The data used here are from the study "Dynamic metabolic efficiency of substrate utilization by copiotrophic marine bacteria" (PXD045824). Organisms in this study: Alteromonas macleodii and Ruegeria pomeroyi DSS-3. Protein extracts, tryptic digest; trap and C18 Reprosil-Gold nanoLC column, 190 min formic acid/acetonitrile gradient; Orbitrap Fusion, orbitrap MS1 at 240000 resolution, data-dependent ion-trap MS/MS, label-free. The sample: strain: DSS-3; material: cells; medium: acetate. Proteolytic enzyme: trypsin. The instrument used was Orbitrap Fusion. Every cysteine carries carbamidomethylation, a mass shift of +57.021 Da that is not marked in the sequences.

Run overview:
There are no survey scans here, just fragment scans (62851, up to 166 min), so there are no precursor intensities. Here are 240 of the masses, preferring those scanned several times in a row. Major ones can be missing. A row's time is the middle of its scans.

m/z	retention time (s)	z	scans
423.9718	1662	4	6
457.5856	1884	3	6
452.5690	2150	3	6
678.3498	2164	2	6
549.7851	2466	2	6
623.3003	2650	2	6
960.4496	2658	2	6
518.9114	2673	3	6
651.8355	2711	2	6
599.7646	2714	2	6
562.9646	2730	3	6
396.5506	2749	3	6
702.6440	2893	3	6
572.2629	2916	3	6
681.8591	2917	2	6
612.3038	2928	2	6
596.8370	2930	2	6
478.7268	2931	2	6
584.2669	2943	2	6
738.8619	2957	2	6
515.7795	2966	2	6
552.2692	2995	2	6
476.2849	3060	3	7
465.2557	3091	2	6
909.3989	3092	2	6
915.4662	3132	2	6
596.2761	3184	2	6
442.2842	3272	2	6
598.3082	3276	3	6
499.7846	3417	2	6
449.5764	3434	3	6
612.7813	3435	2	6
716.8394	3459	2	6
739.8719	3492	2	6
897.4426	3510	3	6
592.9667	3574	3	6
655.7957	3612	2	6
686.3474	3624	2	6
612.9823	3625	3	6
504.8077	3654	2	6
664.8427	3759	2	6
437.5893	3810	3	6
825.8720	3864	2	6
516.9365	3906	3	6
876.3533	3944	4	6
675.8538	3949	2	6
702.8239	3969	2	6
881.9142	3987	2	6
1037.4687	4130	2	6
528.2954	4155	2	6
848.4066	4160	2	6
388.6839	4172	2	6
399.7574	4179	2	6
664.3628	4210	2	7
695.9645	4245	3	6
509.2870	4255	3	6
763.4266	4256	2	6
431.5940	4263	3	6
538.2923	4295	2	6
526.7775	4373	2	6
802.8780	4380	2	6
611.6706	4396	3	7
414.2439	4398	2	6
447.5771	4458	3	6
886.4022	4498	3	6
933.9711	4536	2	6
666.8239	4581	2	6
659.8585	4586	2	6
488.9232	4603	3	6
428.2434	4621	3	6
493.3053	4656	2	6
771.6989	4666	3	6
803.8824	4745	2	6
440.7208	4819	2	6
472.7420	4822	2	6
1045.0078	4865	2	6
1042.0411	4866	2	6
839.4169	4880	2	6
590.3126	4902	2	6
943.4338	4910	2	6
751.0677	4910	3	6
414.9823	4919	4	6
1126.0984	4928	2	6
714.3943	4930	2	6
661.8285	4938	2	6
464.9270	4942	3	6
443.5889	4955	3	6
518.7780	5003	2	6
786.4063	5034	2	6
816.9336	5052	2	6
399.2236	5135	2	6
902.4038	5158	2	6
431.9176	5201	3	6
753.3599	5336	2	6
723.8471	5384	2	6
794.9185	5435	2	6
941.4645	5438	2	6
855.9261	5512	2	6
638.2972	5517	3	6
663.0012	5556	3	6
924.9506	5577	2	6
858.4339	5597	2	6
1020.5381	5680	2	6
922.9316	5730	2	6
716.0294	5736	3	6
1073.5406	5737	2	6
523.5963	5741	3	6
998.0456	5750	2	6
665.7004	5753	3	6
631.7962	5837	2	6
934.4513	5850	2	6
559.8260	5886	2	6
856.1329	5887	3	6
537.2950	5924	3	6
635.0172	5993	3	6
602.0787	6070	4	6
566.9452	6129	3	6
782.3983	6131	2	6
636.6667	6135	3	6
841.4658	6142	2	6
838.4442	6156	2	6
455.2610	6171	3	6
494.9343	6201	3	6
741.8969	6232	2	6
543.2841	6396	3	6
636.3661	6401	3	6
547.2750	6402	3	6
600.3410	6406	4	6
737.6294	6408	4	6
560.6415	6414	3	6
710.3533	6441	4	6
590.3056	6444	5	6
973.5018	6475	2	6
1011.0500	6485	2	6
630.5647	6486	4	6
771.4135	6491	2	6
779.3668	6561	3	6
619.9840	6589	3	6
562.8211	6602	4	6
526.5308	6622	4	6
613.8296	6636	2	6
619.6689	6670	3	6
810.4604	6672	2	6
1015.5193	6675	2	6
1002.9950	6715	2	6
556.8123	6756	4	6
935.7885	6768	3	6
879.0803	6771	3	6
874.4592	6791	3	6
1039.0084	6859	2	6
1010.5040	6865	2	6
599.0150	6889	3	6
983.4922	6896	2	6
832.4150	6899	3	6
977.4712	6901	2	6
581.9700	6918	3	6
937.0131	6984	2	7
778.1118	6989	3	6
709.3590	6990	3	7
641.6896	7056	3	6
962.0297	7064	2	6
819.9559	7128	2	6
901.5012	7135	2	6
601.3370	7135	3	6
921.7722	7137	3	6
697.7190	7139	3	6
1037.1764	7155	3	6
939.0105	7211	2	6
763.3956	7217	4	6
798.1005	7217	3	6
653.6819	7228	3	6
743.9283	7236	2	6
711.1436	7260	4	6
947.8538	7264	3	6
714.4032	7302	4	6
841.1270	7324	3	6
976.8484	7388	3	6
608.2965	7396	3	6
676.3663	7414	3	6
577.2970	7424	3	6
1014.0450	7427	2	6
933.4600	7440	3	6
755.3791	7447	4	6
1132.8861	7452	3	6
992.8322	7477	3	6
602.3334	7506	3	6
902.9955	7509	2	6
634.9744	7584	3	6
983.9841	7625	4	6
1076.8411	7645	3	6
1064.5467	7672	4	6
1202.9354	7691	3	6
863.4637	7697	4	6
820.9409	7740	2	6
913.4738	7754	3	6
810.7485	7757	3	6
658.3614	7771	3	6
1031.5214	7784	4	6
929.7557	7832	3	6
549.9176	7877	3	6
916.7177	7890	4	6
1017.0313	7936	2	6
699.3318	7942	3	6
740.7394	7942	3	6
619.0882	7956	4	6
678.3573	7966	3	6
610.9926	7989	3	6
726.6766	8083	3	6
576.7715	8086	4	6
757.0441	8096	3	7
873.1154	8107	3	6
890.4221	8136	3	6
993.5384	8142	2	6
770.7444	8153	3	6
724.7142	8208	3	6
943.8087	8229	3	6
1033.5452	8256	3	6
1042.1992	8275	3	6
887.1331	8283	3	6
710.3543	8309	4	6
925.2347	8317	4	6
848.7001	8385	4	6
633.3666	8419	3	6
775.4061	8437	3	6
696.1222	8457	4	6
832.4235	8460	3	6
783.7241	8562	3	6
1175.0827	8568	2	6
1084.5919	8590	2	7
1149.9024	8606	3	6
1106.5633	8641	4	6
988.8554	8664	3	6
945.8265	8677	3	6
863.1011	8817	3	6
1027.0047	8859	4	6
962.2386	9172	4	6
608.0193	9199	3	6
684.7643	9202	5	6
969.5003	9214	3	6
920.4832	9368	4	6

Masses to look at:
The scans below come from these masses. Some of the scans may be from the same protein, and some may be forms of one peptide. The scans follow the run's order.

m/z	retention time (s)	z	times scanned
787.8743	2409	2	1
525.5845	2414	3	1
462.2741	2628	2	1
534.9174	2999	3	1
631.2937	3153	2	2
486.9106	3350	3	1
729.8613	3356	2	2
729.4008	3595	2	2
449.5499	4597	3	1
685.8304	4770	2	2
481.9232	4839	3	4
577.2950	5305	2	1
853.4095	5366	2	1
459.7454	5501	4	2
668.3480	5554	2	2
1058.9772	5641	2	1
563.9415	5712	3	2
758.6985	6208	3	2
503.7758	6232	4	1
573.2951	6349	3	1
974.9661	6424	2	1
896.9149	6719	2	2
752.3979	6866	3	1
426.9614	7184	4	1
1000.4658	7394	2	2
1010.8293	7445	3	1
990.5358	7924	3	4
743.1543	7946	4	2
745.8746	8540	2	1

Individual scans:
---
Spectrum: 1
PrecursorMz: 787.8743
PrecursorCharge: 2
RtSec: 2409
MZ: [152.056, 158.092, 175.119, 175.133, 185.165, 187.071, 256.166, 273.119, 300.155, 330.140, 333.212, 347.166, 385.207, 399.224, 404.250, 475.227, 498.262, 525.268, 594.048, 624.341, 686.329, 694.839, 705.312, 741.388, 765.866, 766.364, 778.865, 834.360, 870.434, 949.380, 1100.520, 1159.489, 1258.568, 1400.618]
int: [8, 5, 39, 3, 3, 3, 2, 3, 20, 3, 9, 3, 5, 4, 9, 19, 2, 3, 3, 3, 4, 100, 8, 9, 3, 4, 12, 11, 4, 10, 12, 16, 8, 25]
Peak labels: 158.09 [y1-NH3]; 175.12 [y1]; 187.07 [b2]; 273.12 [y2-NH3]; 300.16 [b3]; 330.14 [y3-NH3]; 347.17 [y3]; 399.22 [b4]; 475.23 [y4]; 686.33 [y12-NH3^2]; 694.84 [y12^2]; 705.31 [y6]; 741.39 [b7]; 778.87 [prec-H2O^2]; 834.36 [y7]; 870.43 [b8]; 949.38 [y8]; 1100.52 [b10]; 1159.49 [y10-NH3]; 1258.57 [y11-NH3]; 1400.62 [b13]
Match: ADIVARDETEQGDR
Estimated probability: 99%
Next best: n/a

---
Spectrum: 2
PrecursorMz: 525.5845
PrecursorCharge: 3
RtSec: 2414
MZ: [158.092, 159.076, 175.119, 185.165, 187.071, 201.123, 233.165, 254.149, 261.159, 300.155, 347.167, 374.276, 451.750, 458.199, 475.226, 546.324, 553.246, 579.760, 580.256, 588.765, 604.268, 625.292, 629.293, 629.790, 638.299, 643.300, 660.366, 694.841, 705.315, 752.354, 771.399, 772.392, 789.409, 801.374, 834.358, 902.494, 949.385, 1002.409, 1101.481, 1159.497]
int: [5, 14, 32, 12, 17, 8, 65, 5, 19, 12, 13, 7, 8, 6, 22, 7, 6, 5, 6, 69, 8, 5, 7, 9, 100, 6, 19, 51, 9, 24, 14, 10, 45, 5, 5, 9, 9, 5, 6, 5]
Same neutral mass as scan 1, at another charge and at about the same time. Shared peaks include scan 1's b3, y1, y3, y4, y6, y7, y8 and y12^2.
Peak labels: 158.09 [y1-NH3]; 159.08 [a2]; 175.12 [y1]; 187.07 [b2]; 300.16 [b3]; 347.17 [y3]; 458.20 [y4-NH3]; 475.23 [y4]; 553.25 [y9^2]; 579.76 [y10-H2O^2]; 580.26 [y10-NH3^2]; 588.77 [y10^2]; 604.27 [y5]; 629.29 [y11-H2O^2]; 629.79 [y11-NH3^2]; 638.30 [y11^2]; 643.30 [b12^2]; 694.84 [y12^2]; 705.32 [y6]; 752.35 [y13^2]; 834.36 [y7]; 949.39 [y8]; 1159.50 [y10-NH3]
Match: ADIVARDETEQGDR
Estimated probability: 99%
Next best: n/a
Probable co-eluting peptide: FLENGDKVK (2+), giving 261.16 [b2]; 374.28 [y3]; 546.32 [y5]; 660.37 [y6]; 789.41 [y7]; 902.49 [y8]

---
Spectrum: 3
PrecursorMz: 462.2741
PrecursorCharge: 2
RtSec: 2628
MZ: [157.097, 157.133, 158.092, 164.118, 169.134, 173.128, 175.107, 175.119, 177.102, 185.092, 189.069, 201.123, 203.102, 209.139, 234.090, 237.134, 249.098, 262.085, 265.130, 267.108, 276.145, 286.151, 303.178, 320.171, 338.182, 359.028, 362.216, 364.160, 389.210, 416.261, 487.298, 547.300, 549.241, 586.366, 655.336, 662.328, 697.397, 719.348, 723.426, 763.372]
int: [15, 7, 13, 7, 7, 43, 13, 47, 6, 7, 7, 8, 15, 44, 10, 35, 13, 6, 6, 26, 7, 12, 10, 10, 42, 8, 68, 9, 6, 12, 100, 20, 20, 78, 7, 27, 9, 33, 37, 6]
Peak labels: 158.09 [y1-NH3]; 173.13 [a2]; 175.12 [y1]; 201.12 [b2]; 209.14 [int(VH-CO)]; 237.13 [int(VH)]; 286.15 [y3-NH3]; 303.18 [y3]; 320.17 [b3-H2O]; 338.18 [b3]; 362.22 [y7^2]; 416.26 [y4]; 487.30 [y5]; 586.37 [y6]; 723.43 [y7]
Match: TVHVALGAR
Estimated probability: 99%
Next best: n/a

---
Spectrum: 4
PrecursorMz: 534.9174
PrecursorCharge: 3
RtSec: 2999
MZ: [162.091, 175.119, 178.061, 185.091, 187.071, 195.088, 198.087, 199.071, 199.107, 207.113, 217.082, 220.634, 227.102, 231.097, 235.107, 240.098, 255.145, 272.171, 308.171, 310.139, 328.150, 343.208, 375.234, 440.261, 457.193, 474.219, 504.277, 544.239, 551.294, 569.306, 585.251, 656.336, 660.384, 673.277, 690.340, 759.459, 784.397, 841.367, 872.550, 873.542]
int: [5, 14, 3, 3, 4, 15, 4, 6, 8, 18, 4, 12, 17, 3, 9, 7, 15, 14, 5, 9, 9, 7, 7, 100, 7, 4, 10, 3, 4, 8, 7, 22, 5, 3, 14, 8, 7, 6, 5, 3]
Peak labels: 175.12 [y1]; 185.09 [int(SP)]; 199.07 [int(SE-H2O)]; 199.11 [int(PE-CO)]; 207.11 [a2]; 217.08 [int(SE)]; 220.63 [y4^2]; 227.10 [int(PE)]; 231.10 [int(ET)]; 235.11 [b2]; 255.15 [y2-NH3]; 272.17 [y2]; 310.14 [int(PET-H2O)]; 328.15 [int(PET)]; 343.21 [y3]; 440.26 [y4]; 457.19 [int(PETE)]; 544.24 [b5-H2O]; 551.29 [y5-H2O]; 569.31 [y5]; 585.25 [int(PETEQ)]; 656.34 [y6]; 673.28 [b6-H2O]; 784.40 [y7]
Match: FSPETEQQSEPAPR
Estimated probability: 99%
Next best: n/a

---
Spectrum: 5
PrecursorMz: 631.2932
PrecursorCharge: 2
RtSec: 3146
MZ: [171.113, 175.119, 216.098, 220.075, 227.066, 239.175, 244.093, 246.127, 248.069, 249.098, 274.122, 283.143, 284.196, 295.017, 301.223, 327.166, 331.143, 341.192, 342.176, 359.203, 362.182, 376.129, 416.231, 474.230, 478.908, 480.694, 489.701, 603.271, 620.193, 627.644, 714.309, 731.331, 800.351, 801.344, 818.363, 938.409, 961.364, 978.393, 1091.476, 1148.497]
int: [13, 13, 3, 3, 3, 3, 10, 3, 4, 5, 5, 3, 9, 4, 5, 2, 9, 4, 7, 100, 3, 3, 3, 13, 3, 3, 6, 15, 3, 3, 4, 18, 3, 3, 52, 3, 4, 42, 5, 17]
Peak labels: 171.11 [b2]; 175.12 [y1]; 216.10 [int(SQ)]; 220.08 [int(CS-CO)]; 246.13 [int(LC-CO)]; 248.07 [int(CS)]; 274.12 [int(LC)]; 284.20 [b3]; 331.14 [int(GLC)]; 341.19 [y3-H2O]; 342.18 [y3-NH3]; 359.20 [y3]; 376.13 [int(CSQ)]; 474.23 [y4]; 480.69 [y8-H2O^2]; 489.70 [y8^2]; 603.27 [y5]; 714.31 [y6-NH3]; 731.33 [y6]; 800.35 [y7-H2O]; 818.36 [y7]; 961.36 [y8-NH3]; 978.39 [y8]; 1091.48 [y9]; 1148.50 [y10]
Match: LGLCSQEDPSR
Estimated probability: 99%
Next best: n/a

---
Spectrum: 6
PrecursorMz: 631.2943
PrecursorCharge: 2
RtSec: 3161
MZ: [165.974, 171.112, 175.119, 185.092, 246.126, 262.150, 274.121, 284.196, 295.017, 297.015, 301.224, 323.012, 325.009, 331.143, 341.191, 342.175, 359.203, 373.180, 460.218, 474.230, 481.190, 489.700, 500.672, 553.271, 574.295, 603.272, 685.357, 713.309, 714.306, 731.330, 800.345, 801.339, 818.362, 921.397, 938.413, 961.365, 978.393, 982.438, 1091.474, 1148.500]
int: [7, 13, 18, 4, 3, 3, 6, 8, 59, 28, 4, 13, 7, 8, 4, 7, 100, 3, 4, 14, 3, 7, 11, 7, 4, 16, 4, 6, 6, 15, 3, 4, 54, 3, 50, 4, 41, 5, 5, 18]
The same precursor as scan 5 and at about the same time. Shared peaks include that scan's y4, y5, y6, y7, y8, y8^2, y9 and y10.
Peak labels: 171.11 [b2]; 175.12 [y1]; 185.09 [int(PS)]; 246.13 [int(LC-CO)]; 262.15 [y2]; 274.12 [int(LC)]; 284.20 [b3]; 331.14 [int(GLC)]; 341.19 [y3-H2O]; 342.18 [y3-NH3]; 359.20 [y3]; 474.23 [y4]; 481.19 [y8-NH3^2]; 489.70 [y8^2]; 603.27 [y5]; 714.31 [y6-NH3]; 731.33 [y6]; 800.35 [y7-H2O]; 801.34 [y7-NH3]; 818.36 [y7]; 961.37 [y8-NH3]; 978.39 [y8]; 1091.47 [y9]; 1148.50 [y10]
Match: LGLCSQEDPSR
Estimated probability: 99%
Next best: n/a

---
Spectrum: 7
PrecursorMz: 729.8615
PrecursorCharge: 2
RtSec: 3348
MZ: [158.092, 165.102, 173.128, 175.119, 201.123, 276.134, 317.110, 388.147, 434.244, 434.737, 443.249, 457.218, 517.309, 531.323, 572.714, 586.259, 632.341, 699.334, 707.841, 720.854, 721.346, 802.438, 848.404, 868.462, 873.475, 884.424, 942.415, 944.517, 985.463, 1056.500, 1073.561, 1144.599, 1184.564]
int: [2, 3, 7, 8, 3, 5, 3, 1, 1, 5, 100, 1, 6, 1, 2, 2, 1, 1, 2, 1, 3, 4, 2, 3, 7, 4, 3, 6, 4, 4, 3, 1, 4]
Peak labels: 158.09 [y1-NH3]; 173.13 [a2]; 175.12 [y1]; 201.12 [b2]; 434.24 [y8-H2O^2]; 434.74 [y8-NH3^2]; 443.25 [y8^2]; 517.31 [y5]; 632.34 [y6]; 720.85 [prec-H2O^2]; 721.35 [prec-NH3^2]; 868.46 [y8-NH3]; 942.42 [b8]
Match: TVEEDPRDLTGAR
Estimated probability: 90%
Next best: n/a
Probable co-eluting peptide: SGGDAEAAAAELRDK (2+), giving 317.11 [b4]; 388.15 [b5]; 531.32 [y4]; 802.44 [y7]; 873.48 [y8]; 944.52 [y9]; 1073.56 [y10]; 1144.60 [y11]

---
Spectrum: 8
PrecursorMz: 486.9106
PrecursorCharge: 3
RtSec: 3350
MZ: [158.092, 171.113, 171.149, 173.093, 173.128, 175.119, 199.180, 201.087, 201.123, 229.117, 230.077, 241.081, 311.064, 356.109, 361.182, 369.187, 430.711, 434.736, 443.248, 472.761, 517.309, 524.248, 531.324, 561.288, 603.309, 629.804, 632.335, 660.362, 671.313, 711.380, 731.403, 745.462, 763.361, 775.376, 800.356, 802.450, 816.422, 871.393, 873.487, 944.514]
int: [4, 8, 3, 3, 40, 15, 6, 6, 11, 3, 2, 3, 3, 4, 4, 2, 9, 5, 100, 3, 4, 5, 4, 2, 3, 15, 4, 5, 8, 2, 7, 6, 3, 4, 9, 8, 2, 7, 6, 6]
Same neutral mass as scan 7, in a different charge state and at about the same time. Shared peaks include that scan's b2, y1, y5, y6 and y8^2.
Peak labels: 158.09 [y1-NH3]; 173.13 [a2]; 175.12 [y1]; 201.12 [b2]; 229.12 [int(VE)]; 369.19 [int(DPR)]; 434.74 [y8-NH3^2]; 443.25 [y8^2]; 517.31 [y5]; 629.80 [y11^2]; 632.34 [y6]
Match: TVEEDPRDLTGAR
Estimated probability: 90%
Next best: n/a

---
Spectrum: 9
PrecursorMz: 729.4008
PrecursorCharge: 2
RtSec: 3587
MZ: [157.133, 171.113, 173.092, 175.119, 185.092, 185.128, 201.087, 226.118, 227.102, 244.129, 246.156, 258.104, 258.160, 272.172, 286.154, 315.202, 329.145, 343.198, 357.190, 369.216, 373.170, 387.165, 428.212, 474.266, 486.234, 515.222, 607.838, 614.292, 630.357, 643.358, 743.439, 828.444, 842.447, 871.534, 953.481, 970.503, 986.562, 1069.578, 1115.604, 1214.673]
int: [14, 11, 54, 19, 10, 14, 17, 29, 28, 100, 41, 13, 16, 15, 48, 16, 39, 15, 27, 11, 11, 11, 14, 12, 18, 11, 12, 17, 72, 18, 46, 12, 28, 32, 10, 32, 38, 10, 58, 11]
Peak labels: 171.11 [int(AV)]; 173.09 [b2]; 175.12 [y1]; 201.09 [int(EA)]; 226.12 [b3-H2O]; 244.13 [b3]; 246.16 [y2]; 315.20 [a4]; 343.20 [b4]; 357.19 [y3-H2O]; 373.17 [int(EDK)]; 474.27 [y4]; 607.84 [y11^2]; 630.36 [y6]; 643.36 [y12^2]; 743.44 [y7]; 828.44 [b8]; 871.53 [y8]; 986.56 [y9]; 1115.60 [y10]; 1214.67 [y11]
Match: TAAVEDKIGVVEAR
Estimated probability: 99%
Next best: n/a

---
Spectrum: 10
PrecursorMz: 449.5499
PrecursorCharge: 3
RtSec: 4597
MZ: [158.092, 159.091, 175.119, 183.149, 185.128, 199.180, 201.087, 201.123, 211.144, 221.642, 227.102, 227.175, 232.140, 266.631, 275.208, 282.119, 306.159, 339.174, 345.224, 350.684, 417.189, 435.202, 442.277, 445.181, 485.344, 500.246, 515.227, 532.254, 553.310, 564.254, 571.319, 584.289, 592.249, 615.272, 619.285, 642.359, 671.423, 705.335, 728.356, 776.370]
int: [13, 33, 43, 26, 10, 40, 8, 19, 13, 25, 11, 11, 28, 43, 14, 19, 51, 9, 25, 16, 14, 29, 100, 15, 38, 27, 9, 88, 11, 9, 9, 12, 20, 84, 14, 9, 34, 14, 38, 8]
Peak labels: 158.09 [y1-NH3]; 175.12 [y1]; 201.12 [a2]; 227.10 [int(PE)]; 266.63 [y4^2]; 306.16 [y2]; 417.19 [y3-H2O]; 435.20 [y3]; 500.25 [b4]; 515.23 [y4-NH3]; 532.25 [y4]; 615.27 [b5]; 619.29 [y5]; 728.36 [b6]
Match: DLRDDLSPEMR
Estimated probability: 99%
Next best: n/a
Probable co-eluting peptide: SGHYFLAEPIGR (3+), giving 232.14 [y2]; 282.12 [b3]; 345.22 [y3]; 442.28 [y4]; 445.18 [b4]; 571.32 [y5]; 592.25 [b5]; 642.36 [y6]; 705.34 [b6]; 776.37 [b7]

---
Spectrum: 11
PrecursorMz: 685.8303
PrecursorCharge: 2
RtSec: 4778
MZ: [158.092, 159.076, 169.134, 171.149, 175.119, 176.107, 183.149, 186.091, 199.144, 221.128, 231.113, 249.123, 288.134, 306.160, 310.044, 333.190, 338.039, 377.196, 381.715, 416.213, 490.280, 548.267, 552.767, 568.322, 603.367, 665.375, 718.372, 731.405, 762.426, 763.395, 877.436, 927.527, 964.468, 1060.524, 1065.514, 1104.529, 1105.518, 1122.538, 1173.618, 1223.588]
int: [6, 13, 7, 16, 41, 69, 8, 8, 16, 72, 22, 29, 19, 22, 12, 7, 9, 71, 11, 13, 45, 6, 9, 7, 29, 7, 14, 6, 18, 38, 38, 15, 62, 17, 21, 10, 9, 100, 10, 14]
Peak labels: 158.09 [y1-NH3]; 159.08 [int(TG)]; 175.12 [y1]; 221.13 [a2]; 231.11 [b2-H2O]; 249.12 [b2]; 288.13 [b3-H2O]; 306.16 [y2]; 377.20 [y3]; 490.28 [y4]; 552.77 [y10-H2O^2]; 603.37 [y5]; 763.40 [y6]; 877.44 [y7]; 964.47 [y8]; 1104.53 [y10-H2O]; 1105.52 [y10-NH3]; 1122.54 [y10]; 1223.59 [y11]
Match: FTGTSNCLIAMR
Estimated probability: 99%
Next best: n/a

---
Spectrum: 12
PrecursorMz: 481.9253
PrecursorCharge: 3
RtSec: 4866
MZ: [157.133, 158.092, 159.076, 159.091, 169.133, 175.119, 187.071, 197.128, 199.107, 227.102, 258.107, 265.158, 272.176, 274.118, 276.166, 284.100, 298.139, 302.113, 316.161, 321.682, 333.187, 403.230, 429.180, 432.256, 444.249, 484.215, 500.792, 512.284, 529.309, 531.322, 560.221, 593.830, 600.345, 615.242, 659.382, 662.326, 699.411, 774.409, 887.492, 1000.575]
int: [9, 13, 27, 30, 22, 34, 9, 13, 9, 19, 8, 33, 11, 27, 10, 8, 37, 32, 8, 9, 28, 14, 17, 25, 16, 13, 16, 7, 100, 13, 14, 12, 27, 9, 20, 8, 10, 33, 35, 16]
Peak labels: 158.09 [y1-NH3]; 159.09 [imm. W]; 175.12 [y1]; 258.11 [b3]; 321.68 [y5-NH3^2]; 403.23 [y3]; 444.25 [y7^2]; 500.79 [y8^2]; 531.32 [y4]; 593.83 [y9^2]; 659.38 [y5]; 774.41 [y6]; 887.49 [y7]; 1000.58 [y8]
Match: AADWLLDQKVER
Estimated probability: 99%
Next best: n/a
Probable co-eluting peptide: DAPEAMMVAPVTGR (3+), giving 187.07 [b2]; 333.19 [y3]; 432.26 [y4]; 529.31 [y5]; 600.35 [y6]; 615.24 [b6]; 699.41 [y7]

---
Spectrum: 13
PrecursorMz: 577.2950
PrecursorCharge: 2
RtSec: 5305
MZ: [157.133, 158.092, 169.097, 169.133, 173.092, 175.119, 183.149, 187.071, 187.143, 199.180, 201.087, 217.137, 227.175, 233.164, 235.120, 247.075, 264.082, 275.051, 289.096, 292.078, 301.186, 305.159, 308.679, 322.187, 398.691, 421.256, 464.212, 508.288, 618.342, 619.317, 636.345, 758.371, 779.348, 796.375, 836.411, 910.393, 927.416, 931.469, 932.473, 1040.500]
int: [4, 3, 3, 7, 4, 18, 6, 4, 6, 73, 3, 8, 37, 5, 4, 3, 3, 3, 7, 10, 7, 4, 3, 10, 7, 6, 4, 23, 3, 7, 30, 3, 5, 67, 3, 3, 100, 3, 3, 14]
Peak labels: 158.09 [y1-NH3]; 175.12 [y1]; 199.18 [a2]; 227.18 [b2]; 264.08 [int(MC-CO)]; 289.10 [int(CQ)]; 292.08 [int(MC)]; 305.16 [y2-NH3]; 322.19 [y2]; 398.69 [y6^2]; 421.26 [y3]; 464.21 [y7^2]; 508.29 [y4]; 619.32 [y5-NH3]; 636.35 [y5]; 779.35 [y6-NH3]; 796.38 [y6]; 910.39 [y7-NH3]; 927.42 [y7]; 1040.50 [y8]
Match: LLMCQSVFR
Estimated probability: 99%
Next best: n/a

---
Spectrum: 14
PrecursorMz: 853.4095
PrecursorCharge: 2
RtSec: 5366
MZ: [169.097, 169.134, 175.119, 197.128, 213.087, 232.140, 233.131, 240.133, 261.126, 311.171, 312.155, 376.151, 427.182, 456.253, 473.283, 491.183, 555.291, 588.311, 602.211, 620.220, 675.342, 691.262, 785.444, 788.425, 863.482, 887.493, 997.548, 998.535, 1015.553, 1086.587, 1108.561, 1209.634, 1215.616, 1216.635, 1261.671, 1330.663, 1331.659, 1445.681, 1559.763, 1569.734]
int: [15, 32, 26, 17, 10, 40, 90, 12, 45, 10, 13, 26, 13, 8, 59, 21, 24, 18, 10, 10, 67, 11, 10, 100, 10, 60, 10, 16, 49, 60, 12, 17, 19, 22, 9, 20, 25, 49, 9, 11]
Peak labels: 175.12 [y1]; 197.13 [b2-CH4SO]; 232.14 [y2]; 233.13 [a2]; 261.13 [b2]; 312.16 [b3-CH4SO]; 376.15 [b3]; 427.18 [b4-CH4SO]; 456.25 [y4-NH3]; 473.28 [y4]; 491.18 [b4]; 588.31 [y5]; 602.21 [b5-H2O]; 620.22 [b5]; 675.34 [y6]; 691.26 [b6]; 788.43 [y7]; 887.49 [y8]; 997.55 [y9-H2O]; 998.54 [y9-NH3]; 1015.55 [y9]; 1086.59 [y10]; 1215.62 [y11]; 1330.66 [y12]; 1331.66 [y12+i]; 1445.68 [y13]
Match: M[Oxidation]LDDEAQVLSDQIGR
Estimated probability: 99%
Next best: n/a

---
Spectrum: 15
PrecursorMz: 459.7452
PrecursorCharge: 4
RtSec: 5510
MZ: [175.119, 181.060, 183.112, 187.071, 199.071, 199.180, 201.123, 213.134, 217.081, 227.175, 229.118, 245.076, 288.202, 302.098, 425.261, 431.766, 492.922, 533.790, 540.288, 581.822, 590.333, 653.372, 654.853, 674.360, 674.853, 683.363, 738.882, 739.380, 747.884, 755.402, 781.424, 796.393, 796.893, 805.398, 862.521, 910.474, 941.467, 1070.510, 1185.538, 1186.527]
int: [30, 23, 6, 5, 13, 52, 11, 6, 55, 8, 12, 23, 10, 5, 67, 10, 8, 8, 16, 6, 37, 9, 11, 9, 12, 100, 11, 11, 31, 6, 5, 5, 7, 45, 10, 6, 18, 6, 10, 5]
Peak labels: 175.12 [y1]; 187.07 [int(EG)]; 199.18 [a2]; 201.12 [int(ID-CO)]; 213.13 [y3^2]; 217.08 [int(DE-CO)]; 227.18 [b2]; 229.12 [int(ID)]; 245.08 [int(DE)]; 288.20 [y2]; 302.10 [int(DEG)]; 425.26 [y3]; 533.79 [y8^2]; 540.29 [y4]; 581.82 [y9-NH3^2]; 590.33 [y9^2]; 653.37 [y5]; 654.85 [y10^2]; 674.36 [y11-H2O^2]; 674.85 [y11-NH3^2]; 683.36 [y11^2]; 738.88 [y12-H2O^2]; 739.38 [y12-H2O^2+i]; 747.88 [y12^2]; 781.42 [y6]; 796.39 [y13-H2O^2]; 796.89 [y13-H2O^2+i]; 805.40 [y13^2]; 910.47 [y7]
Match: IIDEGELREQLDHIR
Estimated probability: 65%
Next best: LIDEGELREQLDHIR, 35%
Mass alone cannot separate the I and L versions.

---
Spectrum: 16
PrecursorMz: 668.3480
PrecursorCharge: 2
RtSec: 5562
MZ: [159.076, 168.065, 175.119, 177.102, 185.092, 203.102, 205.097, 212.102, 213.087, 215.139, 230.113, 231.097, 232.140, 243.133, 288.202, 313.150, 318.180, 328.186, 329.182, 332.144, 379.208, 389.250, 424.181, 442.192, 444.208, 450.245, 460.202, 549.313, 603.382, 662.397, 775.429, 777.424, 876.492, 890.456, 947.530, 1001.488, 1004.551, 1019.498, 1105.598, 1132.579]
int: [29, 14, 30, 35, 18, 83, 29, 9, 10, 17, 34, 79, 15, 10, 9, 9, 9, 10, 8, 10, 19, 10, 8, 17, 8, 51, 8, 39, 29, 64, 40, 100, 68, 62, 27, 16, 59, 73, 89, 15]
Peak labels: 159.08 [int(TG)]; 175.12 [y1]; 203.10 [a2]; 212.10 [int(TGA-H2O)]; 213.09 [b2-H2O]; 230.11 [int(TGA)]; 231.10 [b2]; 232.14 [y2]; 328.19 [int(VDL)]; 329.18 [int(TGAV)]; 332.14 [b3]; 379.21 [y3]; 442.19 [b5-H2O]; 450.25 [y4]; 460.20 [b5]; 549.31 [y5]; 662.40 [y6]; 777.42 [y7]; 876.49 [y8]; 947.53 [y9]; 1004.55 [y10]; 1105.60 [y11]
Match: TETGAVDLVAFGR
Estimated probability: 90%
Next best: n/a
Probable co-eluting peptide: GFIEDGDTLTLR (2+), giving 205.10 [b2]; 288.20 [y2]; 318.18 [b3]; 389.25 [y3]; 603.38 [y5]; 775.43 [y7]; 890.46 [y8]; 1019.50 [y9]; 1132.58 [y10]

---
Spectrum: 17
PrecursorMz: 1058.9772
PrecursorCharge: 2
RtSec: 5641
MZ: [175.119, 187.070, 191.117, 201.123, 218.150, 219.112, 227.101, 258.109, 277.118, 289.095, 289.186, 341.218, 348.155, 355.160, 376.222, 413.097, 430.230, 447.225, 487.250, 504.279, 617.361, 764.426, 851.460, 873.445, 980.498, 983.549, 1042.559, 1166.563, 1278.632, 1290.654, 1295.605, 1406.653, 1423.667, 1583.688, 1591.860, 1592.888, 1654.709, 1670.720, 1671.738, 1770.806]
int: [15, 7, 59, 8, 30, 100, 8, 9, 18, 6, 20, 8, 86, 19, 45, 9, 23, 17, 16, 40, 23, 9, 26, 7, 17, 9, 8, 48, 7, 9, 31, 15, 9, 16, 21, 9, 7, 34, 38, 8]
Peak labels: 187.07 [int(EG)]; 191.12 [a2]; 201.12 [y2-NH3]; 218.15 [y2]; 219.11 [b2]; 258.11 [int(QE)]; 277.12 [int(FE)]; 289.10 [int(CQ)]; 289.19 [y3]; 348.16 [b3]; 376.22 [y4]; 447.23 [b4]; 487.25 [y5-NH3]; 504.28 [y5]; 617.36 [y6]; 764.43 [y7]; 851.46 [y8]; 980.50 [y9]; 1166.56 [y11]; 1295.61 [y12]; 1406.65 [y13-NH3]; 1423.67 [y13]; 1583.69 [y14]; 1670.72 [y15]; 1671.74 [y15+i]
Match: AFEVSCQEGEESFLQSAAK
Estimated probability: 99%
Next best: n/a

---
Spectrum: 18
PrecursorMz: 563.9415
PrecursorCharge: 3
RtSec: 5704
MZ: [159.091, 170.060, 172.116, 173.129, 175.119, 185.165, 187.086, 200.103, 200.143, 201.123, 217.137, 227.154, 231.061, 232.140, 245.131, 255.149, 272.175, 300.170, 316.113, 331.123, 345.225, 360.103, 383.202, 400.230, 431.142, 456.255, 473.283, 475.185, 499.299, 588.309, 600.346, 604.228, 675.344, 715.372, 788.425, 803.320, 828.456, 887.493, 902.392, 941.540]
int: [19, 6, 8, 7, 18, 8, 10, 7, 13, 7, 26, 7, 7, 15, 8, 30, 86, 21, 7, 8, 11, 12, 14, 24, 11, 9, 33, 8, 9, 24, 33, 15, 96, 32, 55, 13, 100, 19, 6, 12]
Relative to scan 14, the neutral mass is about 16.00 Da lighter. Shared peaks include scan 14's y1, y2, y4, y5, y6, y7 and y8. Shifted by that mass: that scan's b2 to 245.13, b4 to 475.19, b5 to 604.23.
Peak labels: 173.13 [int(LS-CO)]; 175.12 [y1]; 200.10 [int(AQ)]; 201.12 [int(LS)]; 217.14 [a2]; 231.06 [int(DD)]; 232.14 [y2]; 245.13 [b2]; 316.11 [int(DEA)]; 331.12 [int(SDQ)]; 345.23 [y3]; 360.10 [int(DDE)]; 431.14 [int(DDEA)]; 456.26 [y4-NH3]; 473.28 [y4]; 475.19 [b4]; 588.31 [y5]; 604.23 [b5]; 675.34 [y6]; 788.43 [y7]; 803.32 [b7]; 887.49 [y8]; 902.39 [b8]
Match: MLDDEAQVLSDQIGR
Estimated probability: 99%
Next best: n/a
Probable co-eluting peptide: WILDTVPGAR (2+), giving 300.17 [b2]; 400.23 [y4]; 499.30 [y5]; 600.35 [y6]; 715.37 [y7]; 828.46 [y8]; 941.54 [y9]

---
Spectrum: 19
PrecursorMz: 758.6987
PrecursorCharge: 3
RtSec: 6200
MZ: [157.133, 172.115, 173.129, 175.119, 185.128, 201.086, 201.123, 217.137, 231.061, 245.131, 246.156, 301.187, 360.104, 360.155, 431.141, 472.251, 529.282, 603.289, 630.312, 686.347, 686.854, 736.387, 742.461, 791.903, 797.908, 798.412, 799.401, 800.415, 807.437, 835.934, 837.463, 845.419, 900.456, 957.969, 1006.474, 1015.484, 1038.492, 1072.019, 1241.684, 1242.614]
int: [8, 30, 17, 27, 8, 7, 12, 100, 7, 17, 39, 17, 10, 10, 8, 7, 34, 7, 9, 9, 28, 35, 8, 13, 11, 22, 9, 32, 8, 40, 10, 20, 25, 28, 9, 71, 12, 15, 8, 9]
Peak labels: 173.13 [int(LS-CO)]; 175.12 [y1]; 201.09 [int(EA)]; 201.12 [int(LS)]; 217.14 [a2]; 231.06 [int(DD)]; 245.13 [b2]; 246.16 [y2]; 360.10 [int(DDE)]; 360.16 [b3]; 431.14 [int(DDEA)]; 472.25 [y4]; 529.28 [y9^2]; 603.29 [y5]; 630.31 [y11^2]; 686.85 [y12^2]; 736.39 [y13^2]; 791.90 [y14-NH3^2]; 800.42 [y14^2]; 835.93 [y15^2]; 900.46 [y16^2]; 957.97 [y17^2]; 1015.48 [b9]; 1072.02 [y19^2]
Match: MLDDEAQVLSDQIGRMPEAR
Estimated probability: 99%
Next best: n/a

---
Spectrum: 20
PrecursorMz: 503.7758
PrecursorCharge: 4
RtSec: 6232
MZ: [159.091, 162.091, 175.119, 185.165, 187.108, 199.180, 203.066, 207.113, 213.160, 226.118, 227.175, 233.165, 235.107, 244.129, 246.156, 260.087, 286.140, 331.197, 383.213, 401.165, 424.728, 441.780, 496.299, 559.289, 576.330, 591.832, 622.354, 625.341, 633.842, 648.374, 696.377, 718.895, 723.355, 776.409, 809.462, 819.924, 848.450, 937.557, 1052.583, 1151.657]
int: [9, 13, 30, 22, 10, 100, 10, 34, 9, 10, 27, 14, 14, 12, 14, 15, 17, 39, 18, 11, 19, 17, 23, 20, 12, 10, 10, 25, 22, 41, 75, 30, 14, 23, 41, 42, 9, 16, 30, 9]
Peak labels: 175.12 [y1]; 199.18 [a2]; 203.07 [int(SD)]; 207.11 [int(FS-CO)]; 227.18 [b2]; 235.11 [int(FS)]; 244.13 [int(DK)]; 246.16 [y2]; 260.09 [int(SDG)]; 286.14 [int(DGL)]; 383.21 [y3]; 401.17 [int(DGLD)]; 496.30 [y4]; 576.33 [y10^2]; 625.34 [y5]; 633.84 [y11^2]; 696.38 [y6]; 718.90 [y13^2]; 776.41 [y14^2]; 809.46 [y7]; 819.92 [y15^2]; 937.56 [y8]; 1052.58 [y9]; 1151.66 [y10]
Match: IIFSDGLDVDKIAELHAR
Estimated probability: 99%
Next best: n/a

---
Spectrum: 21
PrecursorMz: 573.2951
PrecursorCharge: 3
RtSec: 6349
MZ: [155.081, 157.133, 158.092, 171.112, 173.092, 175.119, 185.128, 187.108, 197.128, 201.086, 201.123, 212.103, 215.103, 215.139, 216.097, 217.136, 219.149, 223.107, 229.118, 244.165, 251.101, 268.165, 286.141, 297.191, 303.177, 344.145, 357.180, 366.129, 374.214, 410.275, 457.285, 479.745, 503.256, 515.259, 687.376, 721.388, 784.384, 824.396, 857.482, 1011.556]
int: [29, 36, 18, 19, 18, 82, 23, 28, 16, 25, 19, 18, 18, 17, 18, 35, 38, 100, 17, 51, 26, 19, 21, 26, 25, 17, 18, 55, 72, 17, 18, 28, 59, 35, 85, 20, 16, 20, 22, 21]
Peak labels: 155.08 [int(GP)]; 157.13 [int(IA-CO)]; 158.09 [y1-NH3]; 171.11 [int(IG)]; 173.09 [int(AE-CO)]; 175.12 [y1]; 185.13 [int(IA)]; 187.11 [int(DV-CO)]; 201.09 [int(AE)]; 201.12 [int(VE-CO)]; 212.10 [int(GPG)]; 215.10 [int(DV)]; 223.11 [a2]; 229.12 [int(VE)]; 251.10 [b2]; 268.17 [int(IGP)]; 303.18 [y3]; 344.15 [int(DVE)]; 366.13 [b3]; 374.21 [y4]; 503.26 [y5]; 687.38 [y7]; 857.48 [y9]; 1011.56 [y11]
Match: SYDVEIGPGLIAEAGAR
Estimated probability: 99%
Next best: n/a

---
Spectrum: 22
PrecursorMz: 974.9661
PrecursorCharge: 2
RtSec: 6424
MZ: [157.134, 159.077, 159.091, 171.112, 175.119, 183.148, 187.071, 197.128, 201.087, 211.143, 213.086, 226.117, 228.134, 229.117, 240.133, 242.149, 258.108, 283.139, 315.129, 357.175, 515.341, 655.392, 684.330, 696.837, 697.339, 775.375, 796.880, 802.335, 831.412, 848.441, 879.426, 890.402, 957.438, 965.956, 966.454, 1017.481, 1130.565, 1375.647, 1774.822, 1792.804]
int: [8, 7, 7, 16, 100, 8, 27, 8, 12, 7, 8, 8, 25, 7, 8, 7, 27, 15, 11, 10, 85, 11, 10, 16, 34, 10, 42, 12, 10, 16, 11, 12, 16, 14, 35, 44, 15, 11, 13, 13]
Peak labels: 159.08 [int(GE-CO)]; 171.11 [b2]; 175.12 [y1]; 187.07 [int(GE)]; 201.09 [int(EA)]; 228.13 [b3]; 258.11 [int(GEA)]; 315.13 [int(AEN)]; 357.18 [b4]; 515.34 [y4]; 696.84 [y12^2]; 796.88 [y14^2]; 802.34 [b8]; 831.41 [y7-NH3]; 848.44 [y7]; 965.96 [prec-H2O^2]; 966.45 [prec-NH3^2]; 1017.48 [y9-NH3]; 1130.57 [y10-NH3]; 1375.65 [y12-NH3]; 1774.82 [b17]
Match: AVGEAENMLGEMSDAIRR
Estimated probability: 90%
Next best: n/a

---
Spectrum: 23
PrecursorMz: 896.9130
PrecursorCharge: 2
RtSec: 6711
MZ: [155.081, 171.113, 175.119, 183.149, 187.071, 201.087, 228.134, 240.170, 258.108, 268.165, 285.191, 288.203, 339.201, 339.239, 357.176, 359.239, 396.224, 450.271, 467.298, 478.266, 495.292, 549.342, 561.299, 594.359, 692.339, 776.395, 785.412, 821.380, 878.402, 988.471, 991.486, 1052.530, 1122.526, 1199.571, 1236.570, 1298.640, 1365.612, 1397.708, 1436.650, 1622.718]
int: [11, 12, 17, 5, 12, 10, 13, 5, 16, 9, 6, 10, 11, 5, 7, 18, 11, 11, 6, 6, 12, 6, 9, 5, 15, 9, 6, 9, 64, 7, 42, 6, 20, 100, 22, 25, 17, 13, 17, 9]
Compared with scan 22, this peptide measures about 156.11 Da lighter. Shared peaks include that scan's b2, b3, b4 and y1. Shifted by that mass: scan 22's y4 to 359.24 (y3 here), y7 to 692.34 (y6 here).
Peak labels: 171.11 [b2]; 175.12 [y1]; 187.07 [int(GE)]; 201.09 [int(EA)]; 228.13 [b3]; 258.11 [int(GEA)]; 288.20 [y2]; 357.18 [b4]; 359.24 [y3]; 561.30 [y5]; 692.34 [y6]; 821.38 [y7]; 878.40 [y8]; 991.49 [y9]; 1122.53 [y10]; 1236.57 [y11]; 1365.61 [y12]; 1436.65 [y13]; 1622.72 [y15]
Match: AVGEAENMLGEMSDAIR
Estimated probability: 99%
Next best: n/a
Probable co-eluting peptide: GPLQVVPNPDEVMEIR (2+), giving 155.08 [b2]; 268.17 [b3]; 396.22 [b4]; 495.29 [b5]; 594.36 [b6]; 776.40 [y6]; 988.47 [y8]; 1199.57 [y10]; 1298.64 [y11]; 1397.71 [y12]

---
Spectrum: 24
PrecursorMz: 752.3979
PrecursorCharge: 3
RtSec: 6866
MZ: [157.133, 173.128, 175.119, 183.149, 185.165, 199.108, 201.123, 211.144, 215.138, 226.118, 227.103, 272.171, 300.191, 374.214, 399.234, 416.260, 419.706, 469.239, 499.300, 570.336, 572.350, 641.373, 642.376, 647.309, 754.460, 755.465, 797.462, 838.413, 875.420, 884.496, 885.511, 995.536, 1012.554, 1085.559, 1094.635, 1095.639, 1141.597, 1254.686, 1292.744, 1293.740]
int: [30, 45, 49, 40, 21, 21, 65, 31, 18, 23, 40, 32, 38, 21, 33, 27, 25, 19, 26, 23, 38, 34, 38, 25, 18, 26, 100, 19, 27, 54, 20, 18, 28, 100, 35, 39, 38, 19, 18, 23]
Peak labels: 157.13 [a2]; 175.12 [y1]; 399.23 [y7^2]; 416.26 [y3]; 572.35 [y5]; 797.46 [y7]; 884.50 [y8]; 995.54 [y9-NH3]; 1012.55 [y9]; 1141.60 [y10]; 1254.69 [y11]
Match: ALNGAADFAAVIEQSPQGVIQR
Estimated probability: 90%
Next best: n/a
Probable co-eluting peptide: QALDAGAQTVLVPIVESADQAR (3+), giving 374.21 [y3]; 647.31 [y6]; 875.42 [y8]; 1085.56 [y10]

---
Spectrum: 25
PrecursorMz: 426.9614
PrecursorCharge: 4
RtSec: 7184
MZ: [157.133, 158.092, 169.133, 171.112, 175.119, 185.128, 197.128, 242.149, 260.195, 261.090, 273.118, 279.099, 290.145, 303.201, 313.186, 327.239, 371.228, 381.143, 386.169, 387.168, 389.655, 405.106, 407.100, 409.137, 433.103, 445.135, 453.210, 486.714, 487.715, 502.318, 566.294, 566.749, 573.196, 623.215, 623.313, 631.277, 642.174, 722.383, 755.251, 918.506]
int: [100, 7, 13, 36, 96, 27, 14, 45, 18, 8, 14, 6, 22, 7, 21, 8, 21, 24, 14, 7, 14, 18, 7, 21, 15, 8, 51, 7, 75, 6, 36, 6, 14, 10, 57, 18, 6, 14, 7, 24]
Peak labels: no assignments
Match: none found

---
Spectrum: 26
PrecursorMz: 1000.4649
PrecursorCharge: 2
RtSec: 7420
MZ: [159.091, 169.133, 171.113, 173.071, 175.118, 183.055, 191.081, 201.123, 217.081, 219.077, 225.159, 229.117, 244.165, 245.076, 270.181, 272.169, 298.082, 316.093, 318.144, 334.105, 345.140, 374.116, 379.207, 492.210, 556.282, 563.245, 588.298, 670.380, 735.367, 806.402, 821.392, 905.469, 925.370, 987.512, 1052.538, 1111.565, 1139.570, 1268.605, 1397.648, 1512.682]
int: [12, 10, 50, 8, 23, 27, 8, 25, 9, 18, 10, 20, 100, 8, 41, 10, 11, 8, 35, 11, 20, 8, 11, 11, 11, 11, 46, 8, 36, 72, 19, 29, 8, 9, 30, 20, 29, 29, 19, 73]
Peak labels: no assignments
Match: unknown

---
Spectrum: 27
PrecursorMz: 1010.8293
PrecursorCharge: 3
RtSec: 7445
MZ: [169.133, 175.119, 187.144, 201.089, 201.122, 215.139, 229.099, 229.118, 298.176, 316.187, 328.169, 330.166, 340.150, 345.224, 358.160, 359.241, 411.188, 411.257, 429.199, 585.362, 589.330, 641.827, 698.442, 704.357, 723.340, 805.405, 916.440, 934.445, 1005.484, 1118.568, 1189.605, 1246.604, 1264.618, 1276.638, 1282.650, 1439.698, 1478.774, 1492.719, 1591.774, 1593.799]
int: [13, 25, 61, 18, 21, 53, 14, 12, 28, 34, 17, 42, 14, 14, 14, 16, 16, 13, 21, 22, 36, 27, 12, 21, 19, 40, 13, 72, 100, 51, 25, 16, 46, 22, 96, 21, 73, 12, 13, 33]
Peak labels: 175.12 [y1]; 201.09 [int(EA)]; 201.12 [a2]; 229.10 [int(PM)]; 229.12 [b2]; 328.17 [int(PMV)]; 330.17 [a3]; 340.15 [b3-H2O]; 358.16 [b3]; 359.24 [y3]; 411.19 [b4-H2O]; 429.20 [b4]; 589.33 [y5]; 704.36 [y6]; 805.41 [y7]; 916.44 [y8-H2O]; 934.45 [y8]; 1005.48 [y9]; 1118.57 [y10]; 1189.61 [y11]; 1246.60 [b12-H2O]; 1264.62 [b12]; 1276.64 [y12]; 1439.70 [y13]; 1492.72 [b14]; 1591.77 [b15]
Match: EVEAIGTNAHELPMVYSALAETDTELAR
Estimated probability: 99%
Next best: n/a
Probable co-eluting peptide: TITIDPVPADADDLPDLLK (2+), giving 215.14 [b2]; 316.19 [b3]; 585.36 [y5]; 698.44 [y6]; 1282.65 [y12]; 1478.77 [y14]; 1593.80 [y15]

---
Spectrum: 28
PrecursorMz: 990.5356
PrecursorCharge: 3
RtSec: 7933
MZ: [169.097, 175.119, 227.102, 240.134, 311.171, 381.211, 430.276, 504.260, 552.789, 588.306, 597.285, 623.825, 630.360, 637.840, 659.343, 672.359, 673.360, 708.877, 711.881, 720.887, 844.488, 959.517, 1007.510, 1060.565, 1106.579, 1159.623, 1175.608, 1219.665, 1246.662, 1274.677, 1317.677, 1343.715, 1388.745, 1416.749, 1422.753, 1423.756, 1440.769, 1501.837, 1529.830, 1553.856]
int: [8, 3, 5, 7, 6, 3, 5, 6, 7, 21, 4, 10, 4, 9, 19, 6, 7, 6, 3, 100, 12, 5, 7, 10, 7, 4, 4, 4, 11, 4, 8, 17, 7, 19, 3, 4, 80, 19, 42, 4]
Peak labels: 169.10 [int(AP)]; 175.12 [y1]; 227.10 [int(PE)]; 240.13 [b3]; 311.17 [b4]; 381.21 [int(PPSV)]; 430.28 [y4]; 597.29 [int(PPSVTD)]; 623.83 [b12^2]; 630.36 [y6]; 659.34 [b13^2]; 672.36 [y13^2]; 708.88 [b14^2]; 711.88 [y14-H2O^2]; 720.89 [y14^2]; 844.49 [y8]; 959.52 [y9]; 1060.57 [y10]; 1159.62 [y11]; 1317.68 [b13]; 1343.72 [y13]; 1388.75 [a14]; 1416.75 [b14]; 1422.75 [y14-H2O]; 1423.76 [y14-H2O+i]; 1440.77 [y14]; 1501.84 [a15]; 1529.83 [b15]; 1553.86 [y15]
Match: AAPAPEPERVEVAVIPPSVTDTLAELAAR
Estimated probability: 99%
Next best: n/a

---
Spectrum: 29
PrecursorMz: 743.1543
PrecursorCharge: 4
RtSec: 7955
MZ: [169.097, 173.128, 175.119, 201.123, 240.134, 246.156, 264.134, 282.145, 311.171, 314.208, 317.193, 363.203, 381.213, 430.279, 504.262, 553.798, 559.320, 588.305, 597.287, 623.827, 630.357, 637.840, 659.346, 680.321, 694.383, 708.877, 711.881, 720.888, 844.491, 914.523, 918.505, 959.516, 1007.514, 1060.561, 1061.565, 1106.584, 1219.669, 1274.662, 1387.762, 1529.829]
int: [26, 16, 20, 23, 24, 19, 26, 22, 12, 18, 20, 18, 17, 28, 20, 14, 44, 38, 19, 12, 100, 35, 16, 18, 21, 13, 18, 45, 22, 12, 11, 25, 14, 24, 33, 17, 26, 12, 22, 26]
The same neutral mass as scan 28, at another charge and at about the same time. Shared peaks include that scan's b15, y1, y4, y6, y8, y9, y10 and y14^2.
Peak labels: 169.10 [int(AP)]; 173.13 [int(VT-CO)]; 175.12 [y1]; 201.12 [int(VT)]; 240.13 [b3]; 246.16 [y2]; 264.13 [int(PPS-H2O)]; 282.15 [int(PPS)]; 311.17 [b4]; 317.19 [y3]; 381.21 [int(PPSV)]; 430.28 [y4]; 559.32 [y5]; 597.29 [int(PPSVTD)]; 623.83 [b12^2]; 630.36 [y6]; 659.35 [b13^2]; 708.88 [b14^2]; 711.88 [y14-H2O^2]; 720.89 [y14^2]; 844.49 [y8]; 959.52 [y9]; 1060.56 [y10]; 1529.83 [b15]
Match: AAPAPEPERVEVAVIPPSVTDTLAELAAR
Estimated probability: 98%
Next best: n/a

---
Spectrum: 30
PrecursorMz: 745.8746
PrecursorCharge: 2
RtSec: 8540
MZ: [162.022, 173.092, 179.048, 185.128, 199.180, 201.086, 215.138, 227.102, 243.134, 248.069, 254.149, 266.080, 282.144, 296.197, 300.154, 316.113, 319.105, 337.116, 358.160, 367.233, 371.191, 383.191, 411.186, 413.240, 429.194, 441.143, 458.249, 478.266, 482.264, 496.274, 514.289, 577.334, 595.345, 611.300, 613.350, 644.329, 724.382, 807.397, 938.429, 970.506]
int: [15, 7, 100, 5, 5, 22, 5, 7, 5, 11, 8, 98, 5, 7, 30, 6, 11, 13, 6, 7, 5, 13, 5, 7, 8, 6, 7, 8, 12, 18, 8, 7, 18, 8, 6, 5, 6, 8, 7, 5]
Peak labels: 173.09 [a2]; 179.05 [y1]; 185.13 [int(AL)]; 201.09 [b2]; 215.14 [int(LT)]; 243.13 [int(LE)]; 248.07 [y2-H2O]; 266.08 [y2]; 282.14 [b3-H2O]; 300.15 [b3]; 316.11 [int(EDA)]; 319.11 [y3-H2O]; 337.12 [y3]; 358.16 [int(LED)]; 371.19 [int(DALA)]; 413.24 [b4]; 429.19 [int(LEDA)]; 496.27 [b5-H2O]; 514.29 [b5]; 595.35 [b6-H2O]; 613.35 [b6]; 970.51 [b9]
Match: EAVLTVLEDALASC
Estimated probability: 99%
Next best: n/a

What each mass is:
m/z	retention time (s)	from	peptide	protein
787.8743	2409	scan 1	ADIVARDETEQGDR	aroB
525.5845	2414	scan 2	ADIVARDETEQGDR	aroB
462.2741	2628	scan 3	TVHVALGAR	aroB
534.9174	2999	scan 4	FSPETEQQSEPAPR	5-bromo-4-chloroindolyl phosphate hydrolysis protein (Q5LP65)
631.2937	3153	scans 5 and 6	LGLCSQEDPSR	aroB
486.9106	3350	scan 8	TVEEDPRDLTGAR	5-bromo-4-chloroindolyl phosphate hydrolysis protein (Q5LP65)
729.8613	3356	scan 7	TVEEDPRDLTGAR	5-bromo-4-chloroindolyl phosphate hydrolysis protein (Q5LP65)
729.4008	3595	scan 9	TAAVEDKIGVVEAR	Cell division protein ZapA (Q5LSA1)
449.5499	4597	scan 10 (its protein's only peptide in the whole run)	DLRDDLSPEMR	GumN family protein (Q5LNQ7) (rests on one peptide)
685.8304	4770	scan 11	FTGTSNCLIAMR	pncB
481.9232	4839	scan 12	AADWLLDQKVER	aroB
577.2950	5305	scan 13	LLMCQSVFR	pncB
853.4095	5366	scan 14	M[Oxidation]LDDEAQVLSDQIGR	Cell division protein ZapA (Q5LSA1)
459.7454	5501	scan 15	IIDEGELREQLDHIR (I or L uncertain)	pncB
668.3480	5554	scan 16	TETGAVDLVAFGR	-
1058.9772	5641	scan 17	AFEVSCQEGEESFLQSAAK	Cell division protein ZapA (Q5LSA1)
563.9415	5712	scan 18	MLDDEAQVLSDQIGR	Cell division protein ZapA (Q5LSA1)
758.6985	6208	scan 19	MLDDEAQVLSDQIGRMPEAR	Cell division protein ZapA (Q5LSA1)
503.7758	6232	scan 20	IIFSDGLDVDKIAELHAR	pncB
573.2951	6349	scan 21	SYDVEIGPGLIAEAGAR	aroB
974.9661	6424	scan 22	AVGEAENMLGEMSDAIRR	5-bromo-4-chloroindolyl phosphate hydrolysis protein (Q5LP65)
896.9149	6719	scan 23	AVGEAENMLGEMSDAIR	5-bromo-4-chloroindolyl phosphate hydrolysis protein (Q5LP65)
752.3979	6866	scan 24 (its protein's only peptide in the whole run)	ALNGAADFAAVIEQSPQGVIQR	aat (rests on one peptide)
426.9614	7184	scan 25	unknown	-
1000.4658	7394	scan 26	unknown	-
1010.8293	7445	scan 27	EVEAIGTNAHELPMVYSALAETDTELAR	pncB
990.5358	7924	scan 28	AAPAPEPERVEVAVIPPSVTDTLAELAAR	Cell division protein ZapA (Q5LSA1)
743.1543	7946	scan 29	AAPAPEPERVEVAVIPPSVTDTLAELAAR	Cell division protein ZapA (Q5LSA1)
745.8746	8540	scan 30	EAVLTVLEDALASC	aroB

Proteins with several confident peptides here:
- Scans 1, 2, 3, 5, 6, 12, 21 and 30: 6 peptides of 3-dehydroquinate synthase (aroB, Q5LSX9). These scans cover residues 4-29, 86-97, 229-242, 285-295 and 357-370 of its 370 residues.
- Scans 4, 7, 8, 22 and 23: 4 peptides of 5-bromo-4-chloroindolyl phosphate hydrolysis protein (SPO2985, Q5LP65). These scans cover residues 9-22, 169-186 and 209-221 of its 299 residues.
- Scans 9, 14, 17, 18, 19, 28 and 29: 5 peptides of Cell division protein ZapA (SPO1867, Q5LSA1). These scans cover residues 12-50, 63-76 and 89-117 of its 131 residues.
- Scans 11, 13, 15, 20 and 27: 5 peptides of Nicotinate phosphoribosyltransferase (pncB, Q5LWQ2). These scans cover residues 47-55, 78-92, 235-246, 248-275 and 349-366 of its 447 residues.